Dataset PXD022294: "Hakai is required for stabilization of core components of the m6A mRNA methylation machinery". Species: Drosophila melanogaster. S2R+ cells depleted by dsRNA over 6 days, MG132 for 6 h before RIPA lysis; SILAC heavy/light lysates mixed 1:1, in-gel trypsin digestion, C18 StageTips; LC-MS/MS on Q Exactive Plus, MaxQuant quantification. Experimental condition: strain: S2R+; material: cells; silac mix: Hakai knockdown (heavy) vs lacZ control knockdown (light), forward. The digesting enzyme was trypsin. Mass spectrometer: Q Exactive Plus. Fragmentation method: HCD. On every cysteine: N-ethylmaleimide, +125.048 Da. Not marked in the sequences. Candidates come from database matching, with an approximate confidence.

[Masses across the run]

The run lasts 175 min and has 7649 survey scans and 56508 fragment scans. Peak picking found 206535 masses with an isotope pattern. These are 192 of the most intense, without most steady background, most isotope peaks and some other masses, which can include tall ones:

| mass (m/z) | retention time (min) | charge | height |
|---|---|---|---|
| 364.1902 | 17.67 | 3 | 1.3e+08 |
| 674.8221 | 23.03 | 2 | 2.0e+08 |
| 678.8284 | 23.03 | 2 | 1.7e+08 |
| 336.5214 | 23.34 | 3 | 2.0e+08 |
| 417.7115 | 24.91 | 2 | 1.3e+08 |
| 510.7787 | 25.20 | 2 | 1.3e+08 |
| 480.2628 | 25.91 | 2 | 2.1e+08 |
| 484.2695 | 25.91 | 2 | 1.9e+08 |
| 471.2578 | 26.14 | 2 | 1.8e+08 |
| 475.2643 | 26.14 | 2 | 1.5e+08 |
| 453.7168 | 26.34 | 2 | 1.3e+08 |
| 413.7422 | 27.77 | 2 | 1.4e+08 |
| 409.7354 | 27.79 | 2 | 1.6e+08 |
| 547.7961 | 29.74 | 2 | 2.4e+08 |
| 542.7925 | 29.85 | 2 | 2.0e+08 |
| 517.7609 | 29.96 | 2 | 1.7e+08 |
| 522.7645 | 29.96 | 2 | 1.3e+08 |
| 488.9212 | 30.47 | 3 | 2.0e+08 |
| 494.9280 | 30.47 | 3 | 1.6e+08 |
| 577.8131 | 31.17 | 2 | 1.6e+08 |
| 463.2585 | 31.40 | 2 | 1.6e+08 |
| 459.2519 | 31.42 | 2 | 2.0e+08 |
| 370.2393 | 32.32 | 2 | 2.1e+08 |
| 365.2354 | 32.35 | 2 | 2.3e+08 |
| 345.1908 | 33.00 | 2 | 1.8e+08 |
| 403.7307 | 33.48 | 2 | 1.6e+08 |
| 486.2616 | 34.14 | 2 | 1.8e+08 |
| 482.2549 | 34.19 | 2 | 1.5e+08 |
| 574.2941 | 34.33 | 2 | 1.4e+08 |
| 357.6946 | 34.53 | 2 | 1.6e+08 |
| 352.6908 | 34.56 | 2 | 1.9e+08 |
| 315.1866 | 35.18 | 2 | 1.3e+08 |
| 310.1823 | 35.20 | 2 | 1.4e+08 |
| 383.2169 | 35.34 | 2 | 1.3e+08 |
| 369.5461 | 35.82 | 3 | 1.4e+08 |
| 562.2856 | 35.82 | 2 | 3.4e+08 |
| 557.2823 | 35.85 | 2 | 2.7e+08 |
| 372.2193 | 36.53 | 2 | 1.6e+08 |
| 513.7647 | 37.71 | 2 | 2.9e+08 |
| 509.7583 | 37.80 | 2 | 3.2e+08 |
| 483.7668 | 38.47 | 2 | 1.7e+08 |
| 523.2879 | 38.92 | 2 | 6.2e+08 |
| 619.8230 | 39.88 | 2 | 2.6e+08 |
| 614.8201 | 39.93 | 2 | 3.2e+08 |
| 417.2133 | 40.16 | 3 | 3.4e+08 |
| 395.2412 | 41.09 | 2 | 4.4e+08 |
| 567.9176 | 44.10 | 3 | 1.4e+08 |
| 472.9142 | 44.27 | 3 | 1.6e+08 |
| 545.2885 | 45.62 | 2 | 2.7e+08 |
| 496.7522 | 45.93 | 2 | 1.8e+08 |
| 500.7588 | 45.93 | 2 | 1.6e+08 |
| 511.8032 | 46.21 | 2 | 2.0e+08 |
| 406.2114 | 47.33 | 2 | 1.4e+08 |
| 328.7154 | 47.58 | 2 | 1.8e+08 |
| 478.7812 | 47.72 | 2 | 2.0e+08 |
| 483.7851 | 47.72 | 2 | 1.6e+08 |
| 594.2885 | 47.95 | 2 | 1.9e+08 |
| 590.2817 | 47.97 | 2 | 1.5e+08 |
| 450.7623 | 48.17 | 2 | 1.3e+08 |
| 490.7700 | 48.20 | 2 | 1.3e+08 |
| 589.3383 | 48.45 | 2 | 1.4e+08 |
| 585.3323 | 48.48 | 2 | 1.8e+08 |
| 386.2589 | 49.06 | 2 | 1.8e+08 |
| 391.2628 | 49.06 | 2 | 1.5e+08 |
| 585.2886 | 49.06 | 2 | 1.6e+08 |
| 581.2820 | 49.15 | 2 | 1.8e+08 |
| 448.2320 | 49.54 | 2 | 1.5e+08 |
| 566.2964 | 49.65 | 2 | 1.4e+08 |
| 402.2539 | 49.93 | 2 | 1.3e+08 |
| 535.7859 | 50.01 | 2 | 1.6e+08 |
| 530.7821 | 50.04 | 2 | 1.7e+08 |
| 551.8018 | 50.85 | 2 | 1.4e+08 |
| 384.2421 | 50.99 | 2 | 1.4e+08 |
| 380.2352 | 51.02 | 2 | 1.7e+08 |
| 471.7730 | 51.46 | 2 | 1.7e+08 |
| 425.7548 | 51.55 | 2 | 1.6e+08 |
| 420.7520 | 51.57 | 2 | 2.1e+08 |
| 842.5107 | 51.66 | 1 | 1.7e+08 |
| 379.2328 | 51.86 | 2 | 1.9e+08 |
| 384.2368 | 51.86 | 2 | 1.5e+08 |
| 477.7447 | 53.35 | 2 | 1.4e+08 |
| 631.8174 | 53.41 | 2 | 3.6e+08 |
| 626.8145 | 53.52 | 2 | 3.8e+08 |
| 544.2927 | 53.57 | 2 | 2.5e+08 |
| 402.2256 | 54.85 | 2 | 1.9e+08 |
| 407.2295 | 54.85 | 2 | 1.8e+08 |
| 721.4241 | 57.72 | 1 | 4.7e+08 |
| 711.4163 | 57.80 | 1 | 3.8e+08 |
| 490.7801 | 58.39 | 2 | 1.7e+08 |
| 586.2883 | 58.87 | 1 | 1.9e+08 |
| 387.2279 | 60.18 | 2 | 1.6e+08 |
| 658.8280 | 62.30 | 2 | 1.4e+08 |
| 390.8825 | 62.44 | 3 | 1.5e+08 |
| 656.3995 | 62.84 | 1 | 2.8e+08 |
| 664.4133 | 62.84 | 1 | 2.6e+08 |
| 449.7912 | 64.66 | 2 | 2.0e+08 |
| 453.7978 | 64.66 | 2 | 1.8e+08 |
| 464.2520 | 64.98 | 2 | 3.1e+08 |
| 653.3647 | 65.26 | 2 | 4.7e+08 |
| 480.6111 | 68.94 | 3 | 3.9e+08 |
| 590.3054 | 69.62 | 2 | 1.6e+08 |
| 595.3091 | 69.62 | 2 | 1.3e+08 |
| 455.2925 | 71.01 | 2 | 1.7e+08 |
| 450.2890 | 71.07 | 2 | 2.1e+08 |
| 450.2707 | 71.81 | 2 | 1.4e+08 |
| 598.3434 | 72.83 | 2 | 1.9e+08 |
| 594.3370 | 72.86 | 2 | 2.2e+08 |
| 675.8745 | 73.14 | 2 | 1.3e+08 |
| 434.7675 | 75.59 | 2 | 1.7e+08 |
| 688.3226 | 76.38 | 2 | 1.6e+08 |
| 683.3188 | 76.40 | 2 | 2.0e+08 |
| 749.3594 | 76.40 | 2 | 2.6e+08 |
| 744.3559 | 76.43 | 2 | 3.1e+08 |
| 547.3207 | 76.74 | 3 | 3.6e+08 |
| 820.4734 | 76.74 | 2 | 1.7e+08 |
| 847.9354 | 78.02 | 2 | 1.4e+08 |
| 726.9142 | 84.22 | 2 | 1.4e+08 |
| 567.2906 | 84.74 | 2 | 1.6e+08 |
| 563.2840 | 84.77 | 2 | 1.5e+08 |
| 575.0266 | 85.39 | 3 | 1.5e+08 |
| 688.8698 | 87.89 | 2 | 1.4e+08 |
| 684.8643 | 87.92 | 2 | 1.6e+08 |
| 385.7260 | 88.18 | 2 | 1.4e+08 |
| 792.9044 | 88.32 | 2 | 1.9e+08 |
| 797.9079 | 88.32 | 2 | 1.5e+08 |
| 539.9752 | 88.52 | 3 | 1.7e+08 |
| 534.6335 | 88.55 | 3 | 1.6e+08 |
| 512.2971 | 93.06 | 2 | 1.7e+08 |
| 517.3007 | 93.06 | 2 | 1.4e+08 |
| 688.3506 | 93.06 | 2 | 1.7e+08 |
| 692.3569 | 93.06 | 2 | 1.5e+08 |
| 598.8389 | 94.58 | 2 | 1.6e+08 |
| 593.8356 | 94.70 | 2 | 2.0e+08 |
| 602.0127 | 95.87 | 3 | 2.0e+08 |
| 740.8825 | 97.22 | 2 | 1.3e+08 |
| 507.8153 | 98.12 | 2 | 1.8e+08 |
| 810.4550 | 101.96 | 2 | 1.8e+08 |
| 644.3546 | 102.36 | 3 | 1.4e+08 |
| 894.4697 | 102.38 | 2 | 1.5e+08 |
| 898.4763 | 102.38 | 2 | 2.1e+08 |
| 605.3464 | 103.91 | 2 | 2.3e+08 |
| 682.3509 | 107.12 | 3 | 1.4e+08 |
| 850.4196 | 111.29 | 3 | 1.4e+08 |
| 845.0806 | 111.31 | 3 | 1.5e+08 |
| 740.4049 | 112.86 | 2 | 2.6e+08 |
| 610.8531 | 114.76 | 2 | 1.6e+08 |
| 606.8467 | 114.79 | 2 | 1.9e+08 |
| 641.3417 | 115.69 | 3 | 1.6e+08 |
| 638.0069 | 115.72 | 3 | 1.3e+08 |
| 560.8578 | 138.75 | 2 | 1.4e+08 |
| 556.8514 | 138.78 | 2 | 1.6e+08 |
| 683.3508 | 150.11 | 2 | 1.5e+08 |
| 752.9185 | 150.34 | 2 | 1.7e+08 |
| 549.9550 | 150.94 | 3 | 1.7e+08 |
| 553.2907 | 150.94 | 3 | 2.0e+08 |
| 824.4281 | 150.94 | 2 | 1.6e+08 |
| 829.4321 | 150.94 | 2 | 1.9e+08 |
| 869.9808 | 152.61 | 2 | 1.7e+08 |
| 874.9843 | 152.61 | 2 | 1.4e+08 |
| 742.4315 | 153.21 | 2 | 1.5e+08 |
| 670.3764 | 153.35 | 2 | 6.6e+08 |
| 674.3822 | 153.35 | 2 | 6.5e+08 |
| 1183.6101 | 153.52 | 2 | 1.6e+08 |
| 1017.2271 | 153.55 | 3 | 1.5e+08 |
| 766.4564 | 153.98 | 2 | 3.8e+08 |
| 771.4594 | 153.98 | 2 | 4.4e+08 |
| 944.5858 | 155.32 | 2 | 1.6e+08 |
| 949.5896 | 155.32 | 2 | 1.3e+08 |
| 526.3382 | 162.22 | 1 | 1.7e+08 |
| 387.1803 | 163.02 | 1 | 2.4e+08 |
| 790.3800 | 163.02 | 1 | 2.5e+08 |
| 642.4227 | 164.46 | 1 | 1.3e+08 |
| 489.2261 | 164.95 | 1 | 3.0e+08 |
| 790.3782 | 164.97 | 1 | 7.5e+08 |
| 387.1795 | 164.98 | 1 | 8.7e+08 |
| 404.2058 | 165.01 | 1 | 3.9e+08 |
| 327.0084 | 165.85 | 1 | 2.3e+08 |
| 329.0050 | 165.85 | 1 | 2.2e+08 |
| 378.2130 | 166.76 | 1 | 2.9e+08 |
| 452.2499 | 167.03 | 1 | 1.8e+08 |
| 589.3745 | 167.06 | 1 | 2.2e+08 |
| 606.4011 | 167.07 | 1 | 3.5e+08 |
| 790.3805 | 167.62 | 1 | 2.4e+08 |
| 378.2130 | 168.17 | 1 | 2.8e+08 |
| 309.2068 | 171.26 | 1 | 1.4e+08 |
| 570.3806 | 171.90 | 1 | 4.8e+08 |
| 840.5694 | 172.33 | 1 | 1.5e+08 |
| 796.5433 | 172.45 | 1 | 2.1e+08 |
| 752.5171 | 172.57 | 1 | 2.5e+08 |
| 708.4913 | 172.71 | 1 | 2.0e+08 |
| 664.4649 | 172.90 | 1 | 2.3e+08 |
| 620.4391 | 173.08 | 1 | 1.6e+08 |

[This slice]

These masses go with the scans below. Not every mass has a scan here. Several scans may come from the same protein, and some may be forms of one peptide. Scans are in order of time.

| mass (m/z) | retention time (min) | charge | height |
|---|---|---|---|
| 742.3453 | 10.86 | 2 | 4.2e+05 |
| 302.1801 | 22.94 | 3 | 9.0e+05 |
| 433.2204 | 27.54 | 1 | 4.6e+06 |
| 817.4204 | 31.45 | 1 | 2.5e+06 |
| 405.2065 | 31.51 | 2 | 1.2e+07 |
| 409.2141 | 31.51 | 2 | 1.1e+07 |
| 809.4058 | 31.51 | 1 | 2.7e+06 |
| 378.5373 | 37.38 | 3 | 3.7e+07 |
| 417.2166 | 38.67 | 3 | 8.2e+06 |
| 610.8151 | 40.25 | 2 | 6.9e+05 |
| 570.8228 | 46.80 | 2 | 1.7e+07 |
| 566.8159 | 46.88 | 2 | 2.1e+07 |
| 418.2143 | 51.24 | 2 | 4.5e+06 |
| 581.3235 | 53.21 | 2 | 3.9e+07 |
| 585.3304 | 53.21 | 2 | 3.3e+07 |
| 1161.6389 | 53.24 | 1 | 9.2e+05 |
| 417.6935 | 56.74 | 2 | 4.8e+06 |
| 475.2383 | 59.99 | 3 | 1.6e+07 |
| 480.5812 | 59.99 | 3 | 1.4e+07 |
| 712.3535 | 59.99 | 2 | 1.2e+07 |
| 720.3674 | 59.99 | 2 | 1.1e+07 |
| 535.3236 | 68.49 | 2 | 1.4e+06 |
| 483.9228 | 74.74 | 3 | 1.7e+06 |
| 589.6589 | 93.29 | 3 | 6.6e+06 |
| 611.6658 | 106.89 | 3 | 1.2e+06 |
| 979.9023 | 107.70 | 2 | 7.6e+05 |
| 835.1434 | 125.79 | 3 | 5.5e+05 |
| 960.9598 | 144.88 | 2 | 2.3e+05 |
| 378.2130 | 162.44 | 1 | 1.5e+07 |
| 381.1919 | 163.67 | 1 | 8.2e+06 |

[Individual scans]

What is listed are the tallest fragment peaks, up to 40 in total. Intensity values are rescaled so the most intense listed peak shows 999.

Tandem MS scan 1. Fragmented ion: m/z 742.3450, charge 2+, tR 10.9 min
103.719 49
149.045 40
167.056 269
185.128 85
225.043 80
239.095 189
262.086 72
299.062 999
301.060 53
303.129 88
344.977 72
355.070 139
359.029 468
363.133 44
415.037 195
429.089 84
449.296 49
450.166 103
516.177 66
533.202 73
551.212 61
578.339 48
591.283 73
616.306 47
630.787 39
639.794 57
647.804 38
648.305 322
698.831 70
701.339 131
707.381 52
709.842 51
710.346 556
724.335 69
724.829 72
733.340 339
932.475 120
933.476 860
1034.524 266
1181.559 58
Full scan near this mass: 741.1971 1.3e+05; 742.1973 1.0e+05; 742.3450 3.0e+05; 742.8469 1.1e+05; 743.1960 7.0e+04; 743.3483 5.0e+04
Peptide call: no peptide assigned

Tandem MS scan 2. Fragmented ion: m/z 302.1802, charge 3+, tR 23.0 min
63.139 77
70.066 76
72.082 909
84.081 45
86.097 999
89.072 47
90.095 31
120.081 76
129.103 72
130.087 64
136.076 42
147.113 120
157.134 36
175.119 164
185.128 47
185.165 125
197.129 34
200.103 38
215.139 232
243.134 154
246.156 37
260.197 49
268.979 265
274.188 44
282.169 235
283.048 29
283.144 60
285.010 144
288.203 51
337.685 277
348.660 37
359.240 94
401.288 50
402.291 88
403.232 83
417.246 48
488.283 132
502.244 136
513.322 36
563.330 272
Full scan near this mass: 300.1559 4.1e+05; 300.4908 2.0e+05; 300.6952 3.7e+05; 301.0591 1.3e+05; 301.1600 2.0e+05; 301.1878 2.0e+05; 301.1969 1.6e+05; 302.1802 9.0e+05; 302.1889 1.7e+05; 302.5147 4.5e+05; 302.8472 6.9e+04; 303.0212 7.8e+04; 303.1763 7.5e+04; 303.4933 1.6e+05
Peptide call: no reliable match

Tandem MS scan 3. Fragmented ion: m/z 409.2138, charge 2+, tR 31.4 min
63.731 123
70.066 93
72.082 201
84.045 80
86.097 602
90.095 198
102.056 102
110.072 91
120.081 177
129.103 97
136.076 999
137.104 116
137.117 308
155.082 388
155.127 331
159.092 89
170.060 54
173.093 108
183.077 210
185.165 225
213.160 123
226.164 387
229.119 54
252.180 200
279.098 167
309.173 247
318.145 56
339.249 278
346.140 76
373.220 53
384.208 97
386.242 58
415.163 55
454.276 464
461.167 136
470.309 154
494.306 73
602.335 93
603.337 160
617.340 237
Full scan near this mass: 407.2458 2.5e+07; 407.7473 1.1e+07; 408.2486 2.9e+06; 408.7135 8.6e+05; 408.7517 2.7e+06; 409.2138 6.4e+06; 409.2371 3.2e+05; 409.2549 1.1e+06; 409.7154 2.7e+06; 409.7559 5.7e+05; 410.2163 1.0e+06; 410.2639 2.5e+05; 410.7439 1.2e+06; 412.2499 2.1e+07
Peptide call: EAYDLAK[Label:13C(6)15N(2)] (99%)
Protein: Kinesin light chain (Klc, P46824)
Ion assignments: y1 at 155.127 | y2 at 226.164 | y3 at 339.249 | y4 at 454.276 | y5 at 617.340 | y5²⁺ at 309.173 | y1-H2O at 137.117 | b2-H2O at 183.077 | b3-H2O at 346.140 | b4-H2O at 461.167 | a1 at 102.056 | a2 at 173.093 | internal DL at 229.119 | internal YD at 279.098 | immonium E-H2O at 84.045 | immonium L/I at 86.097 | immonium Y at 136.076

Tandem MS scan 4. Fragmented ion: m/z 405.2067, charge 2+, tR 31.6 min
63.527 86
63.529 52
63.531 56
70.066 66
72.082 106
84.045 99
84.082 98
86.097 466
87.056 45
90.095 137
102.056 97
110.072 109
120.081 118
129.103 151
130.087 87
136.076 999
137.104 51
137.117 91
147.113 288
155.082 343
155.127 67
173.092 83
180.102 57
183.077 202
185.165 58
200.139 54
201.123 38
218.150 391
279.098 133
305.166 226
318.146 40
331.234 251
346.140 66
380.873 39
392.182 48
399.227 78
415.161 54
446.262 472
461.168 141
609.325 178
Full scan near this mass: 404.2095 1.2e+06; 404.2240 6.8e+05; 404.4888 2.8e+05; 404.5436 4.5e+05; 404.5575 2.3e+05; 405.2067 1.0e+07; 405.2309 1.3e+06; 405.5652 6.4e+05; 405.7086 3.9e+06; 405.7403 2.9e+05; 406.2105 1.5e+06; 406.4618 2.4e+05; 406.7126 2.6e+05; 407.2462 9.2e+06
Relative to scan 3, this peptide measures about 8.01 Da lighter. Shifted by that mass: scan 3's y1 to 147.113, y2 to 218.150, y3 to 331.234, y4 to 446.262, y5 to 609.325.
Peptide call: EAYDLAK (90%)
Protein: Kinesin light chain (Klc, P46824)
Ion assignments: y1 at 147.113 | y2 at 218.150 | y3 at 331.234 | y4 at 446.262 | y5 at 609.325 | y5²⁺ at 305.166 | y1-H2O at 129.103 | y1-NH3 at 130.087 | y2-H2O at 200.139 | y2-NH3 at 201.123 | b2-H2O at 183.077 | b3-H2O at 346.140 | b4-H2O at 461.168 | a1 at 102.056 | a2 at 173.092 | internal YD at 279.098 | internal YDL at 392.182 | immonium E-H2O at 84.045 | immonium K-NH3 at 84.082 | immonium L/I at 86.097 | immonium Y at 136.076

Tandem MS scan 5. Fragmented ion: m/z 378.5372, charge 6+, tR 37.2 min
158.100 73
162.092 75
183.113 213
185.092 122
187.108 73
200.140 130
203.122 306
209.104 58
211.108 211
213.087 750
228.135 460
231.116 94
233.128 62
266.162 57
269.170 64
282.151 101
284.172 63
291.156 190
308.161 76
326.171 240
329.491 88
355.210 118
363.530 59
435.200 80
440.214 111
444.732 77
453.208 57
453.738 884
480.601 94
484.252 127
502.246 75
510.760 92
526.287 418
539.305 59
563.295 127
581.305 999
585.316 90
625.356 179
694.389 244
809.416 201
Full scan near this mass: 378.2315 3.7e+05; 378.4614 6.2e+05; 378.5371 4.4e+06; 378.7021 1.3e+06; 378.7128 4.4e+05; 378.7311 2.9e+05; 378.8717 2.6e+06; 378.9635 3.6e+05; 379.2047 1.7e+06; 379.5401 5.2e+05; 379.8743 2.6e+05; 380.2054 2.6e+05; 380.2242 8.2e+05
Peptide call: no confident match
Some peaks fit a peptide that may have been co-isolated: INPDIPEAHK (3+), giving b2 at 228.135 | y2 at 284.172 | y3 at 355.210 | b4 at 440.214 | y4 at 484.252 | y5 at 581.305 | y6 at 694.389 | y7 at 809.416

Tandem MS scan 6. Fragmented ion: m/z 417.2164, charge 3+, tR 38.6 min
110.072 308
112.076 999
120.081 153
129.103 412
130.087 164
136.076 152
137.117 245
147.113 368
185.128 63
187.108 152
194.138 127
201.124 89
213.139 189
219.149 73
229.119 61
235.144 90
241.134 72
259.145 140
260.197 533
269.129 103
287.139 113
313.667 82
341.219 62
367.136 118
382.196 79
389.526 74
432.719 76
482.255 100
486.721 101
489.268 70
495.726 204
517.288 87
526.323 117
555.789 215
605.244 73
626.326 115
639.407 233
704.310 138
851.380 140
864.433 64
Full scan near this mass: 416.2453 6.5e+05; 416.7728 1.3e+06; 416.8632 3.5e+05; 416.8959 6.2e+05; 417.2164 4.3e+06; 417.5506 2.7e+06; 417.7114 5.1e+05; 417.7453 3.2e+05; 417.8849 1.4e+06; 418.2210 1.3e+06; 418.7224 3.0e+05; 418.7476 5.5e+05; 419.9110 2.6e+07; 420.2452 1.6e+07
Peptide call: no reliable match

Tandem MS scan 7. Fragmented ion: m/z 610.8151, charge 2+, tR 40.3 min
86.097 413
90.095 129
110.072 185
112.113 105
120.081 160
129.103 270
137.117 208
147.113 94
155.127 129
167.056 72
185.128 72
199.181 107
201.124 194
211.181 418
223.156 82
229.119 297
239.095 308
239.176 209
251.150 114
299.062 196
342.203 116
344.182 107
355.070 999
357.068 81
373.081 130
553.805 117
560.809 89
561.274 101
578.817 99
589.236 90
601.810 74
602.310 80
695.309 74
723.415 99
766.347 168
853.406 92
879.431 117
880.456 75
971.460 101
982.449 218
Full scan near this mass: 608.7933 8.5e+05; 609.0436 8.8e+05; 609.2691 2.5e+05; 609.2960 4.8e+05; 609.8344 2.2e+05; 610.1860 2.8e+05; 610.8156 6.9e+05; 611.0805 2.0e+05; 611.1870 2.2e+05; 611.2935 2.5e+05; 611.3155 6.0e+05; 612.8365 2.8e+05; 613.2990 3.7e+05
Peptide call: none found

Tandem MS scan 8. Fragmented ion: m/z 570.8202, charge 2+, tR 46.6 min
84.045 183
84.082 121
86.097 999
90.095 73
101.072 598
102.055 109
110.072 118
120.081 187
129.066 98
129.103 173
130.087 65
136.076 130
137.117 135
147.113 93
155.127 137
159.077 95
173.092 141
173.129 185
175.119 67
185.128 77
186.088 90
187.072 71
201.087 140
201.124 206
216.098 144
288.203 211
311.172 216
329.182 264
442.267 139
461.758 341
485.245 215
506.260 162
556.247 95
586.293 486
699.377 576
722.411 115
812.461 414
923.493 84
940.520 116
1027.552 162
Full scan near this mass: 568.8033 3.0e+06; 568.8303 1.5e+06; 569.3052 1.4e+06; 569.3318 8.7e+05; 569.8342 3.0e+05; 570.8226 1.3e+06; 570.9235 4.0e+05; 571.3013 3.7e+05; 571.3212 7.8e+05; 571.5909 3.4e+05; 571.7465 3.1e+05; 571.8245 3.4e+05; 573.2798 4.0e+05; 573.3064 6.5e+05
Peptide call: LSQLLTSNEK[Label:13C(6)15N(2)] (99%)
Protein: Kinesin light chain (Klc, P46824)
Ion assignments: y1 at 155.127 | y4 at 485.245 | y5 at 586.293 | y6 at 699.377 | y7 at 812.461 | y8 at 940.520 | y9 at 1027.552 | b2 at 201.124 | b3 at 329.182 | b4 at 442.267 | y1-H2O at 137.117 | y8-NH3 at 923.493 | y8-H2O²⁺ at 461.758 | b3-H2O at 311.172 | a2 at 173.129 | internal SQ at 216.098 | immonium E-H2O at 84.045 | immonium L/I at 86.097 | immonium Q at 101.072 | immonium E at 102.055

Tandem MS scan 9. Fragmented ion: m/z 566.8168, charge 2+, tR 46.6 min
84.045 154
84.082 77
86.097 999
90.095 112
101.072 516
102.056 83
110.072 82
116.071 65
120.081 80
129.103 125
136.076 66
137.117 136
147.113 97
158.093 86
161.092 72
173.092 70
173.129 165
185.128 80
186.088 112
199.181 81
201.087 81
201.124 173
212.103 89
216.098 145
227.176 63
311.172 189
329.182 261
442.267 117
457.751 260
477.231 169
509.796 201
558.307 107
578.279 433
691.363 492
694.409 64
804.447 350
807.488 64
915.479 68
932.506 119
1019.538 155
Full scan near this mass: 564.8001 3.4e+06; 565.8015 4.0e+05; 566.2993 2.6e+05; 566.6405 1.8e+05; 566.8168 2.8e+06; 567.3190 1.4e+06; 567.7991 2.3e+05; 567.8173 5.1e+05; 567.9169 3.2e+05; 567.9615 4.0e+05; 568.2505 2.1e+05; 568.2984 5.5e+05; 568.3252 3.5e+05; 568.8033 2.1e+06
Relative to scan 8, the neutral mass is about 8.01 Da lighter. Shared peaks include scan 8's b2, b3 and b4. Shifted by that mass: that scan's y4 to 477.231, y5 to 578.279, y6 to 691.363, y7 to 804.447, y8 to 932.506.
Peptide call: LSQLLTSNEK (99%)
Protein: Kinesin light chain (Klc, P46824)
Ion assignments: y1 at 147.113 | y4 at 477.231 | y5 at 578.279 | y6 at 691.363 | y7 at 804.447 | y8 at 932.506 | y9 at 1019.538 | b2 at 201.124 | b3 at 329.182 | b4 at 442.267 | y1-H2O at 129.103 | y8-NH3 at 915.479 | y8-H2O²⁺ at 457.751 | b3-H2O at 311.172 | a2 at 173.129 | p-NH3²⁺ at 558.307 | internal LL-CO at 199.181 | internal SQ at 216.098 | internal LL at 227.176 | immonium E-H2O at 84.045 | immonium K-NH3 at 84.082 | immonium L/I at 86.097 | immonium Q at 101.072 | immonium E at 102.056

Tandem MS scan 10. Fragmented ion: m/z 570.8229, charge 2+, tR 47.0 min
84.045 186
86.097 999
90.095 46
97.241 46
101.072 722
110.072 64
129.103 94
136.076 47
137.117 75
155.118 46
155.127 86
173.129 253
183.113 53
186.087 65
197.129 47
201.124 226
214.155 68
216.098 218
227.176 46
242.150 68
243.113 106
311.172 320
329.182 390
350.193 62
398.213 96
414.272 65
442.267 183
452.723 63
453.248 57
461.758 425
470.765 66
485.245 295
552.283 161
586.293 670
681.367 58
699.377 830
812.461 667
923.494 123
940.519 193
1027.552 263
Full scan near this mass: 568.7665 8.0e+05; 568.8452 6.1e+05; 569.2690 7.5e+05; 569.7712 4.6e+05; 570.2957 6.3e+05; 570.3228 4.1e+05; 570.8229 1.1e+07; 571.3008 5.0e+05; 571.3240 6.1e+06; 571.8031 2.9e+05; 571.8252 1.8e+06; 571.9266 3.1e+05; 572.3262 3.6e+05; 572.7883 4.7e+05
Same precursor as scan 8 and at about the same time. The peaks in common include scan 8's b4, y1, y4, y5, y6, y7, y8 and y9.
Peptide call: LSQLLTSNEK[Label:13C(6)15N(2)] (99%)
Protein: Kinesin light chain (Klc, P46824)
Ion assignments: y1 at 155.127 | y3 at 398.213 | y4 at 485.245 | y5 at 586.293 | y6 at 699.377 | y6²⁺ at 350.193 | y7 at 812.461 | y8 at 940.519 | y8²⁺ at 470.765 | y9 at 1027.552 | b2 at 201.124 | b3 at 329.182 | b4 at 442.267 | y1-H2O at 137.117 | y6-H2O at 681.367 | y8-NH3 at 923.494 | y8-H2O²⁺ at 461.758 | b2-H2O at 183.113 | b3-H2O at 311.172 | a2 at 173.129 | a4 at 414.272 | internal QL-CO at 214.155 | internal SQ at 216.098 | internal LL at 227.176 | internal QL at 242.150 | immonium E-H2O at 84.045 | immonium L/I at 86.097 | immonium Q at 101.072

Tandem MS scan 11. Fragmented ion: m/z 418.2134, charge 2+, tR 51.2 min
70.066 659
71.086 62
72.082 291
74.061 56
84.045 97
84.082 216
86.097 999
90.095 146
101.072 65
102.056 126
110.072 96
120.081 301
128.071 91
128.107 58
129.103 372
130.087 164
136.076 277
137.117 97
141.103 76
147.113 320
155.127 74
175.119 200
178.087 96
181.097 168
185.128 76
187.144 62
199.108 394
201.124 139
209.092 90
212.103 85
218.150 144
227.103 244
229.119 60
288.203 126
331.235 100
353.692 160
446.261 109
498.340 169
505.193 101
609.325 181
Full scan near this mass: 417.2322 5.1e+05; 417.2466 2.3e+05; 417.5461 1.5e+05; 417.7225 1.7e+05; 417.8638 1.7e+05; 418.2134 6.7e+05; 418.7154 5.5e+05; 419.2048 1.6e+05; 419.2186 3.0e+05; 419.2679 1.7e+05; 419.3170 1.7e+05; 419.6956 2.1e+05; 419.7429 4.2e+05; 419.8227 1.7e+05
Relative to scan 4, this peptide measures about 26.01 Da heavier. The peaks in common include scan 4's y1, y2, y3, y4 and y5.
Peptide call: [Delta:H(2)C(2)]-EAYDLAK (85%)
Protein: Kinesin light chain (Klc, P46824)
Ion assignments: y1 at 147.113 | y2 at 218.150 | y3 at 331.235 | y4 at 446.261 | y5 at 609.325 | b2 at 227.103 | b4 at 505.193 | y1-H2O at 129.103 | y1-NH3 at 130.087 | y2-NH3 at 201.124 | b2-H2O at 209.092 | a1 at 128.071 | a2 at 199.108 | internal LA at 185.128 | internal DL at 229.119 | immonium E-H2O at 84.045 | immonium K-NH3 at 84.082 | immonium L/I at 86.097 | immonium E at 102.056 | immonium Y at 136.076

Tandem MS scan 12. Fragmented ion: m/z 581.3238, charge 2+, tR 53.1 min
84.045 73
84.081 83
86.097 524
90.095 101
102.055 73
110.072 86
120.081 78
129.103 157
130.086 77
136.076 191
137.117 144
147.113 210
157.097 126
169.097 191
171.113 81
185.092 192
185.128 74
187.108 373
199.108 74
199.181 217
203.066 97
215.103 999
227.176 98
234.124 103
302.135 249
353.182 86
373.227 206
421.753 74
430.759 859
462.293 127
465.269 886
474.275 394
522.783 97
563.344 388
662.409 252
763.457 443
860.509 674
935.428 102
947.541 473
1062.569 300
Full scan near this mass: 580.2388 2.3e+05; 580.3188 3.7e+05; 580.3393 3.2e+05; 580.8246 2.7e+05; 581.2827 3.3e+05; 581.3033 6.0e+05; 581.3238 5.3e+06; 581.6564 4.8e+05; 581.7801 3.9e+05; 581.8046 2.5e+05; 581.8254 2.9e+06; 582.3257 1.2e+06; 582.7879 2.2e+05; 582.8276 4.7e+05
Peptide call: VDSPTVTTTLK (99%)
Protein: Kinesin light chain (Klc, P46824)
Ion assignments: y1 at 147.113 | y4 at 462.293 | y5 at 563.344 | y6 at 662.409 | y7 at 763.457 | y8 at 860.509 | y8²⁺ at 430.759 | y9 at 947.541 | y9²⁺ at 474.275 | y10 at 1062.569 | b2 at 215.103 | b3 at 302.135 | y1-H2O at 129.103 | y1-NH3 at 130.086 | y7-H2O²⁺ at 373.227 | y8-H2O²⁺ at 421.753 | y9-H2O²⁺ at 465.269 | y10-H2O²⁺ at 522.783 | a2 at 187.108 | internal SP-CO at 157.097 | internal PT-CO at 171.113 | internal SP at 185.092 | internal PT at 199.108 | internal DS at 203.066 | immonium K-NH3 at 84.081 | immonium L/I at 86.097

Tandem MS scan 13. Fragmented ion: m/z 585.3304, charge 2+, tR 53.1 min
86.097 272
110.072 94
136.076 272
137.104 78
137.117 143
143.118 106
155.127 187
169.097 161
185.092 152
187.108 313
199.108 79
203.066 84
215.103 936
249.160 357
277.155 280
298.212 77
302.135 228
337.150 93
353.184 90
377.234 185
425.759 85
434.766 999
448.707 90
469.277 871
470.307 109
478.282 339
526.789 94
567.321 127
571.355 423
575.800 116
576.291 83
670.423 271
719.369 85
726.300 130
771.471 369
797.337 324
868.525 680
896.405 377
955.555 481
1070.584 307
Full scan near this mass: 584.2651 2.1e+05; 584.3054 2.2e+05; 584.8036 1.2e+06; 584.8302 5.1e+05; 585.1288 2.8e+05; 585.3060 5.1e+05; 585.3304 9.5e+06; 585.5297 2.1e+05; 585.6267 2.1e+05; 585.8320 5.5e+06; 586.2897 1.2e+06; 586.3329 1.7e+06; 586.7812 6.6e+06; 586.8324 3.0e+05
Compared with scan 12, the neutral mass is about 8.01 Da heavier. Shared peaks include scan 12's b2 and b3. Moved by the same mass: that scan's y1 to 155.127, y4 to 470.307, y5 to 571.355, y6 to 670.423, y7 to 771.471.
Peptide call: VDSPTVTTTLK[Label:13C(6)15N(2)] (99%)
Protein: Kinesin light chain (Klc, P46824)
Ion assignments: y1 at 155.127 | y4 at 470.307 | y5 at 571.355 | y6 at 670.423 | y7 at 771.471 | y8 at 868.525 | y8²⁺ at 434.766 | y9 at 955.555 | y9²⁺ at 478.282 | y10 at 1070.584 | b2 at 215.103 | b3 at 302.135 | y1-H2O at 137.117 | y7-H2O²⁺ at 377.234 | y8-H2O²⁺ at 425.759 | y9-H2O²⁺ at 469.277 | y10-H2O²⁺ at 526.789 | a2 at 187.108 | internal SP at 185.092 | internal PT at 199.108 | internal DS at 203.066 | immonium L/I at 86.097

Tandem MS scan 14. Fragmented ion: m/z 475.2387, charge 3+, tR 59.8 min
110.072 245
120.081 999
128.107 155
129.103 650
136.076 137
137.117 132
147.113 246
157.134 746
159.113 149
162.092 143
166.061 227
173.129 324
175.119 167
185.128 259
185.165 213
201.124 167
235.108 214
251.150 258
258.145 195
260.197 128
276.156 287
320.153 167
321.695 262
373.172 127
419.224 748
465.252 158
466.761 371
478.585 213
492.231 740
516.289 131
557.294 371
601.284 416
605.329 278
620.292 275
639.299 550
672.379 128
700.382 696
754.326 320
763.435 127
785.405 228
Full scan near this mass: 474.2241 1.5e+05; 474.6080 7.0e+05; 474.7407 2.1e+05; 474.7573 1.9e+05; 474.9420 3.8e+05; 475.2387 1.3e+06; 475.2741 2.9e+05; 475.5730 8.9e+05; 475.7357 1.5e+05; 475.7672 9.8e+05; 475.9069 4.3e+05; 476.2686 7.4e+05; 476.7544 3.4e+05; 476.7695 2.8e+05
Peptide call: AIKEDLDFSEEK (99%)
Protein: Kinesin light chain (Klc, P46824)
Ion assignments: y1 at 147.113 | y2 at 276.156 | y4 at 492.231 | y5 at 639.299 | y5²⁺ at 320.153 | y6 at 754.326 | y10²⁺ at 620.292 | b2 at 185.128 | b5 at 557.294 | b7 at 785.405 | y1-H2O at 129.103 | y2-H2O at 258.145 | a2 at 157.134 | internal FS at 235.108 | internal KED at 373.172 | immonium F at 120.081

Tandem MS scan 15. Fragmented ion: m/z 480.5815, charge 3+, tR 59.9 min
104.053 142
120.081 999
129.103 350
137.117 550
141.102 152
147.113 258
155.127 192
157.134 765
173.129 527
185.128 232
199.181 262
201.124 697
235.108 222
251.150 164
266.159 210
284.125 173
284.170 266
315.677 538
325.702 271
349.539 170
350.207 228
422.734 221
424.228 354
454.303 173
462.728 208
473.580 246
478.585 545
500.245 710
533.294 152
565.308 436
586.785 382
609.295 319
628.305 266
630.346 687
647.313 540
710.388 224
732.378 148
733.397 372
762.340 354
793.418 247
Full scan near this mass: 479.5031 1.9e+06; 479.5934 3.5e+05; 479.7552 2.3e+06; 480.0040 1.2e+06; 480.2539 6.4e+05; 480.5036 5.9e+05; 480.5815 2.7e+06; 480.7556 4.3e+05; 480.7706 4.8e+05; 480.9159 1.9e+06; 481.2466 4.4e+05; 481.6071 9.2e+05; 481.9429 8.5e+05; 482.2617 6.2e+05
Peptide call: AIK[Label:13C(6)15N(2)]EDLDFSEEK[Label:13C(6)15N(2)] (99%)
Protein: Kinesin light chain (Klc, P46824)
Ion assignments: y1 at 155.127 | y2 at 284.170 | y4 at 500.245 | y5 at 647.313 | y6 at 762.340 | y10²⁺ at 628.305 | b2 at 185.128 | b5 at 565.308 | b7 at 793.418 | y1-H2O at 137.117 | y2-H2O at 266.159 | a2 at 157.134 | immonium F at 120.081

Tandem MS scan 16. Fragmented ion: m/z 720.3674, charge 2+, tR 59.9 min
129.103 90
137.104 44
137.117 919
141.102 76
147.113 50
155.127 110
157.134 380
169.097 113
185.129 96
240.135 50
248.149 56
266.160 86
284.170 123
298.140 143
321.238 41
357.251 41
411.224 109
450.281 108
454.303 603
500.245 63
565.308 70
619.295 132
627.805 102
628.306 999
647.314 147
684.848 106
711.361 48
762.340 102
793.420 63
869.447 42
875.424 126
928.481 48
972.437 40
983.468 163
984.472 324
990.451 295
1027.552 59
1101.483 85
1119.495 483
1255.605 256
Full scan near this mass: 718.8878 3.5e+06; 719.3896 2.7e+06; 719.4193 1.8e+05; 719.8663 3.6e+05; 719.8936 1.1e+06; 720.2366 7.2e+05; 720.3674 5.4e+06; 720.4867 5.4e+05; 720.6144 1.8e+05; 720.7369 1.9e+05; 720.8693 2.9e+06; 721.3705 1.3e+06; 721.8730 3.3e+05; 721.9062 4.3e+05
Same neutral mass as scan 15, at another charge and at about the same time. Shared peaks include that scan's b5, b7, y1, y2, y4, y5, y6 and y10²⁺.
Peptide call: AIK[Label:13C(6)15N(2)]EDLDFSEEK[Label:13C(6)15N(2)] (99%)
Protein: Kinesin light chain (Klc, P46824)
Ion assignments: y1 at 155.127 | y2 at 284.170 | y4 at 500.245 | y5 at 647.314 | y6 at 762.340 | y7 at 875.424 | y8 at 990.451 | y9 at 1119.495 | y10 at 1255.605 | y10²⁺ at 628.306 | y11²⁺ at 684.848 | b2 at 185.129 | b3 at 321.238 | b4 at 450.281 | b5 at 565.308 | b7 at 793.420 | y1-H2O at 137.117 | y2-H2O at 266.160 | y8-H2O at 972.437 | y9-H2O at 1101.483 | y10-H2O²⁺ at 619.295 | a2 at 157.134 | p-H2O²⁺ at 711.361

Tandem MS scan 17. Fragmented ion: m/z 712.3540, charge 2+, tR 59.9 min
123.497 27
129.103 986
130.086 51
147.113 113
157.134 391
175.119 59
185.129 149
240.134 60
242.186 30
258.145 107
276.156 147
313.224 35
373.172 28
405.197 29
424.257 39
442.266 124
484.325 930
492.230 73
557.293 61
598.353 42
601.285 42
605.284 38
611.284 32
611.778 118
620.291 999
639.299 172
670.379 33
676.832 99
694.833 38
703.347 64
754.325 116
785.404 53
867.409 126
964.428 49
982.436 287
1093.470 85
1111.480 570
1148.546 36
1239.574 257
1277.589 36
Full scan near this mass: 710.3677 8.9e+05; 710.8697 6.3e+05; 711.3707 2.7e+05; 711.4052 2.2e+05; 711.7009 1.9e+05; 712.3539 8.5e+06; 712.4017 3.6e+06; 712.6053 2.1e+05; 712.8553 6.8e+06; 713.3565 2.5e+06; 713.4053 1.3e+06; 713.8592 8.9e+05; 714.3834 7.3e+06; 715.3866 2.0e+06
The same neutral mass as scan 14, in a different charge state and at about the same time. Shared peaks include that scan's b5, b7, y1, y2, y4, y5, y6 and y10²⁺.
Peptide call: AIKEDLDFSEEK (99%)
Protein: Kinesin light chain (Klc, P46824)
Ion assignments: y1 at 147.113 | y2 at 276.156 | y3 at 405.197 | y4 at 492.230 | y5 at 639.299 | y6 at 754.325 | y7 at 867.409 | y8 at 982.436 | y9 at 1111.480 | y10 at 1239.574 | y10²⁺ at 620.291 | y11²⁺ at 676.832 | b2 at 185.129 | b3 at 313.224 | b4 at 442.266 | b5 at 557.293 | b6 at 670.379 | b7 at 785.404 | b10 at 1148.546 | b11 at 1277.589 | y1-H2O at 129.103 | y1-NH3 at 130.086 | y2-H2O at 258.145 | y8-H2O at 964.428 | y9-H2O at 1093.470 | y10-H2O²⁺ at 611.284 | y10-NH3²⁺ at 611.778 | b4-H2O at 424.257 | a2 at 157.134 | p-H2O²⁺ at 703.347 | internal IK at 242.186 | internal KED at 373.172

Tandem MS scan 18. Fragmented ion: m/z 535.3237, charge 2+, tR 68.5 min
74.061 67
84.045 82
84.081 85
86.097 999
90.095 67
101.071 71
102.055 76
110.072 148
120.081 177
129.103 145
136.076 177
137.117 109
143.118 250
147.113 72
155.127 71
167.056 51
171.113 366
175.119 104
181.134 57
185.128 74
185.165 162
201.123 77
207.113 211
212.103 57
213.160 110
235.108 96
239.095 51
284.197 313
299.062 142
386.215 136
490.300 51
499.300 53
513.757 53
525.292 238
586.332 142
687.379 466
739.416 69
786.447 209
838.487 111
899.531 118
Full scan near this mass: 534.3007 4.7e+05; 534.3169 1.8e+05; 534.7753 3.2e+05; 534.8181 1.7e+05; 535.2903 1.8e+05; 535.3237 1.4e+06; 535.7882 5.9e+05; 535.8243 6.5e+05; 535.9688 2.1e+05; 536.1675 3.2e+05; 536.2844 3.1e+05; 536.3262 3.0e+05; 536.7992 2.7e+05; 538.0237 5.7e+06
Peptide call: AVLVTSLPNR (99%)
Protein: RE39008p (Dmel\CG7326, Q9VWP0)
Ion assignments: y1 at 175.119 | y3 at 386.215 | y4 at 499.300 | y5 at 586.332 | y6 at 687.379 | y7 at 786.447 | y8 at 899.531 | b2 at 171.113 | b3 at 284.197 | a2 at 143.118 | internal VL-CO at 185.165 | internal VT at 201.123 | internal PN at 212.103 | internal VL at 213.160 | immonium T at 74.061 | immonium L/I at 86.097

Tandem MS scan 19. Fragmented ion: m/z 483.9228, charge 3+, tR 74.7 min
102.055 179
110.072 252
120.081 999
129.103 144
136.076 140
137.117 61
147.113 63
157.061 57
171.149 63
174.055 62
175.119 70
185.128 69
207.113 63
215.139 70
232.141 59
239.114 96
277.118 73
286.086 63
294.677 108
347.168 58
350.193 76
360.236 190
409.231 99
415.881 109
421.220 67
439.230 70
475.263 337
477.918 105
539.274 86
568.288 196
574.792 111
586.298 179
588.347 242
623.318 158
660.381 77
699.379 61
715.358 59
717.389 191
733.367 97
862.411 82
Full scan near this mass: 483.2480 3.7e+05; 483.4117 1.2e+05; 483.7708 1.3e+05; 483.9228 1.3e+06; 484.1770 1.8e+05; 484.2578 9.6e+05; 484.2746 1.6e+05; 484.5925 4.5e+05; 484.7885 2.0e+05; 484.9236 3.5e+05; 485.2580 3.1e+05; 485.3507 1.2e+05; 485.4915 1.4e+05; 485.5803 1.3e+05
Peptide call: HTISFFEIDGRK (99%)
Protein: Histone acetyltransferase Tip60 (Tip60, Q960X4)
Ion assignments: y1 at 147.113 | y3 at 360.236 | y4 at 475.263 | y5 at 588.347 | y5²⁺ at 294.677 | y6 at 717.389 | b2 at 239.114 | b4 at 439.230 | b5 at 586.298 | b6 at 733.367 | b7 at 862.411 | y1-H2O at 129.103 | y6-H2O at 699.379 | y6-H2O²⁺ at 350.193 | b4-H2O at 421.220 | b5-H2O at 568.288 | b6-H2O at 715.358 | p-H2O³⁺ at 477.918 | internal TI at 215.139 | internal FE at 277.118 | immonium E at 102.055 | immonium H at 110.072 | immonium F at 120.081

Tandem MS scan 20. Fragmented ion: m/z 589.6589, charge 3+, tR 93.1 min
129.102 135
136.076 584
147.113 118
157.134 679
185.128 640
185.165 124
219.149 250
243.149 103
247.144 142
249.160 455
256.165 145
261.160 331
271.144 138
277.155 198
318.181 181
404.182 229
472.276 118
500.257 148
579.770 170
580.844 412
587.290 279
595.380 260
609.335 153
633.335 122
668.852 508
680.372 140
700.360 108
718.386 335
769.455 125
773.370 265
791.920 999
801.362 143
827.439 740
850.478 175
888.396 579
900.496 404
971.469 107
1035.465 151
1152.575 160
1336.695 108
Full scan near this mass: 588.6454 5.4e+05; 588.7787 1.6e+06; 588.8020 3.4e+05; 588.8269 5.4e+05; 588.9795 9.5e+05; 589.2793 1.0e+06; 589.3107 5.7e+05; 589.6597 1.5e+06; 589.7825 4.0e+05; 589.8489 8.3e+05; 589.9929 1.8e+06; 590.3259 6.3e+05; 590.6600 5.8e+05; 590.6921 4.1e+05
Peptide call: no confident match

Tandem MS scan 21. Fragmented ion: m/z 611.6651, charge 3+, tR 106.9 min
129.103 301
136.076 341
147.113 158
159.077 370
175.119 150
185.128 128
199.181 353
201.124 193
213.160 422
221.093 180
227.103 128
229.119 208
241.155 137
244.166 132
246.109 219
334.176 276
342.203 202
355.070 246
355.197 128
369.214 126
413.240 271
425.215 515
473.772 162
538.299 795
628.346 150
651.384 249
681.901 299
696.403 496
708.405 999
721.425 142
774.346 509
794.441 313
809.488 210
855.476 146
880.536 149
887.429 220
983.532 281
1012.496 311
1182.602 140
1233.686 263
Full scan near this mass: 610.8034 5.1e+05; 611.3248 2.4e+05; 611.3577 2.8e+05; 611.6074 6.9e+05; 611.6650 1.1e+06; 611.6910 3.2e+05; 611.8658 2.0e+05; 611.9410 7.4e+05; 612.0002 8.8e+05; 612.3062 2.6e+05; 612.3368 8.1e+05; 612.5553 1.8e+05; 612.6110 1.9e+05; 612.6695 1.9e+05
Peptide call: TGSPEKPLSDLGLLSYR (99%)
Protein: Histone acetyltransferase Tip60 (Tip60, Q960X4)
Ion assignments: y1 at 175.119 | y3 at 425.215 | y4 at 538.299 | y5 at 651.384 | y6 at 708.405 | y11 at 1233.686 | y14²⁺ at 794.441 | b2 at 159.077 | b3 at 246.109 | b10 at 1012.496 | b12 at 1182.602 | internal LS at 201.124 | internal PE at 227.103 | internal DL at 229.119 | internal PEK at 355.197 | immonium Y at 136.076

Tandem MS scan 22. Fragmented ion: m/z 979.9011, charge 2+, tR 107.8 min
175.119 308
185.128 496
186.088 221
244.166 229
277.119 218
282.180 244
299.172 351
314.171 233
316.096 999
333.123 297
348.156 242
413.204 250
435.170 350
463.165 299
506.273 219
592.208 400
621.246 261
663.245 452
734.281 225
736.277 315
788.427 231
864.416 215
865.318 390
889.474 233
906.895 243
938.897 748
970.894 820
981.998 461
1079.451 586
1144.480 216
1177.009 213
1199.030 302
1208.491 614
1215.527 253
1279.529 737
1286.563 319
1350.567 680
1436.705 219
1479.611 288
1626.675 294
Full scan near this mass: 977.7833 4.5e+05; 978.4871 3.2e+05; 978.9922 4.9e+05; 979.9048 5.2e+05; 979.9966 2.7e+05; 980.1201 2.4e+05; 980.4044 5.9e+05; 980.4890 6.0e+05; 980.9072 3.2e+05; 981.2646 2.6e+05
Peptide call: QGM[Oxidation]FEAAETLEDCAM[Oxidation]R (99%)
Protein: Kinesin light chain (Klc, P46824)
Ion assignments: y1 at 175.119 | y4 at 621.246 | y5 at 736.277 | y6 at 865.318 | y8 at 1079.451 | y9 at 1208.491 | y10 at 1279.529 | y11 at 1350.567 | y12 at 1479.611 | y13 at 1626.675 | b2 at 186.088 | b3 at 333.123 | y10-CH4SO at 1215.527 | y11-CH4SO at 1286.563 | b3-NH3 at 316.096 | b4-NH3 at 463.165 | b5-NH3 at 592.208 | b6-NH3 at 663.245 | b7-NH3 at 734.281 | p-H2O²⁺ at 970.894 | internal FE at 277.119 | internal FEA at 348.156

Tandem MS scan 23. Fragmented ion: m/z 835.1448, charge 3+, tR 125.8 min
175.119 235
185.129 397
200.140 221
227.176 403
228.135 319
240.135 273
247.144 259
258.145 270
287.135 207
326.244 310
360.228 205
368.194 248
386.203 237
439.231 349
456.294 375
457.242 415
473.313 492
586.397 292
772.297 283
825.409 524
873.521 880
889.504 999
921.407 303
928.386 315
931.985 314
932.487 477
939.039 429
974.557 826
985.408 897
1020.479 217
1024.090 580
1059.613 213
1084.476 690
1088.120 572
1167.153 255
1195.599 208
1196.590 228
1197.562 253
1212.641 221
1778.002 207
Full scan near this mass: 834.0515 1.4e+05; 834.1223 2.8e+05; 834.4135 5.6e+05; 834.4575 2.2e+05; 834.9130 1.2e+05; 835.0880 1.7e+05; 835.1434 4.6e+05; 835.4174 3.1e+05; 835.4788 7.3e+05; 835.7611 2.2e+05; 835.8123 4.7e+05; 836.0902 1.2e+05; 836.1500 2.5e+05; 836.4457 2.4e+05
Peptide call: VASAGAVAVPIHTSQQLPLFQLQK (90%)
Protein: Regulatory protein zeste (Dmel\CG10209, A0A0B4KEQ7)
Ion assignments: y7 at 873.521 | y15 at 1778.002 | y15²⁺ at 889.504 | y16²⁺ at 939.039 | y17²⁺ at 974.557 | y18²⁺ at 1024.090 | y19²⁺ at 1059.613 | y20²⁺ at 1088.120 | y22²⁺ at 1167.153 | b3 at 258.145 | b5 at 386.203 | b6 at 457.242 | b3-H2O at 240.135 | b5-H2O at 368.194 | b6-H2O at 439.231 | internal GAV at 228.135 | internal ASAG at 287.135

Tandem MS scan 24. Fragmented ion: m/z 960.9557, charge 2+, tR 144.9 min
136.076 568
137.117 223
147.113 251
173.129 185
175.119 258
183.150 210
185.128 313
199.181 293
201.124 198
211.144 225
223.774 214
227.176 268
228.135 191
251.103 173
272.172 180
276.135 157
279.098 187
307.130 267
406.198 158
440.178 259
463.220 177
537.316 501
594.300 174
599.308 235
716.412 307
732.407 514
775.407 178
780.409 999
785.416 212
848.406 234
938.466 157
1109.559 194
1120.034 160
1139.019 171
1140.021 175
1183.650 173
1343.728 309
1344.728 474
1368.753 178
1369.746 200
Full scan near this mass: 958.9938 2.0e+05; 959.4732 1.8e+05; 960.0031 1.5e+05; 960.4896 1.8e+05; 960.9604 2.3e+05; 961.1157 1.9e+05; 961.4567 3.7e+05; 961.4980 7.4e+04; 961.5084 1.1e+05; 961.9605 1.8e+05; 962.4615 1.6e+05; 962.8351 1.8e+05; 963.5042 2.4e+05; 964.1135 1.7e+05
Peptide call: [Acetyl]-AAFQM[Oxidation]GSGYAVPM[Oxidation]TLFR (60%)
Protein: Xaa-Pro dipeptidase (Dip-C, Q9VG79), if the peptide is right
Ion assignments: y1 at 175.119 | y6 at 780.409 | y6-CH4SO at 716.412 | immonium Y at 136.076

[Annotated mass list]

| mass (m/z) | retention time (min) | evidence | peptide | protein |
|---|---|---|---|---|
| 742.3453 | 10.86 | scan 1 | unlabelled | - |
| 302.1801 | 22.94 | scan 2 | unlabelled | - |
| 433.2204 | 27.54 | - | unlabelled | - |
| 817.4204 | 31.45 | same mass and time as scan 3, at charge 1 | EAYDLAK[Label:13C(6)15N(2)] | Klc |
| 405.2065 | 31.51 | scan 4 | EAYDLAK | Klc |
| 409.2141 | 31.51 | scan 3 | EAYDLAK[Label:13C(6)15N(2)] | Klc |
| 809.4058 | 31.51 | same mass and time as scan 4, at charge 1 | EAYDLAK | Klc |
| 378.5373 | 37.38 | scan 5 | unlabelled | - |
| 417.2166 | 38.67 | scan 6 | unlabelled | - |
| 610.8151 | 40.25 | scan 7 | unlabelled | - |
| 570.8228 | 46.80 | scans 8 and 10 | LSQLLTSNEK[Label:13C(6)15N(2)] | Klc |
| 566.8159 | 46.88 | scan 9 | LSQLLTSNEK | Klc |
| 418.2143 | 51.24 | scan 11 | [Delta:H(2)C(2)]-EAYDLAK | Klc |
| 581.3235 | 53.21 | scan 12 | VDSPTVTTTLK | Klc |
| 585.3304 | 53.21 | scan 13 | VDSPTVTTTLK[Label:13C(6)15N(2)] | Klc |
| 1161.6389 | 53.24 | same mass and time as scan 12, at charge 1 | VDSPTVTTTLK | Klc |
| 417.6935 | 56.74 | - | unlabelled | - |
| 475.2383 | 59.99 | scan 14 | AIKEDLDFSEEK | Klc |
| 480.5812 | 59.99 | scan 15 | AIK[Label:13C(6)15N(2)]EDLDFSEEK[Label:13C(6)15N(2)] | Klc |
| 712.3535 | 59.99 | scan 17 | AIKEDLDFSEEK | Klc |
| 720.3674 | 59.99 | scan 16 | AIK[Label:13C(6)15N(2)]EDLDFSEEK[Label:13C(6)15N(2)] | Klc |
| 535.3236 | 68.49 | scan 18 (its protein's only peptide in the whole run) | AVLVTSLPNR | RE39008p (Q9VWP0) (rests on one peptide) |
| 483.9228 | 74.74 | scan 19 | HTISFFEIDGRK | Tip60 |
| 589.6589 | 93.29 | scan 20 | unlabelled | - |
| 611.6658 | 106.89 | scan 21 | TGSPEKPLSDLGLLSYR | Tip60 |
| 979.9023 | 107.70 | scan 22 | QGM[Oxidation]FEAAETLEDCAM[Oxidation]R | Klc |
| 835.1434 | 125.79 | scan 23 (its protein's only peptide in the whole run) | VASAGAVAVPIHTSQQLPLFQLQK | Regulatory protein zeste (A0A0B4KEQ7) (rests on one peptide) |
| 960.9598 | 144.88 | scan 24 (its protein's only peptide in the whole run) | [Acetyl]-AAFQM[Oxidation]GSGYAVPM[Oxidation]TLFR (uncertain) | Dip-C, if the peptide is right (rests on one peptide) |
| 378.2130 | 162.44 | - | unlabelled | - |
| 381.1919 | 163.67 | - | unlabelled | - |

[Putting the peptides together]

- Scans 3, 4, 8, 9, 10, 11, 12, 13, 14, 15, 16, 17 and 22: 5 peptides of Kinesin light chain (Klc, P46824). These scans cover residues 431-441, 450-465, 469-475, 479-488 and 493-504 of its 508 residues.
- Scans 19 and 21: 2 peptides of Histone acetyltransferase Tip60 (Tip60, Q960X4). These scans cover residues 325-336 and 427-443 of its 541 residues.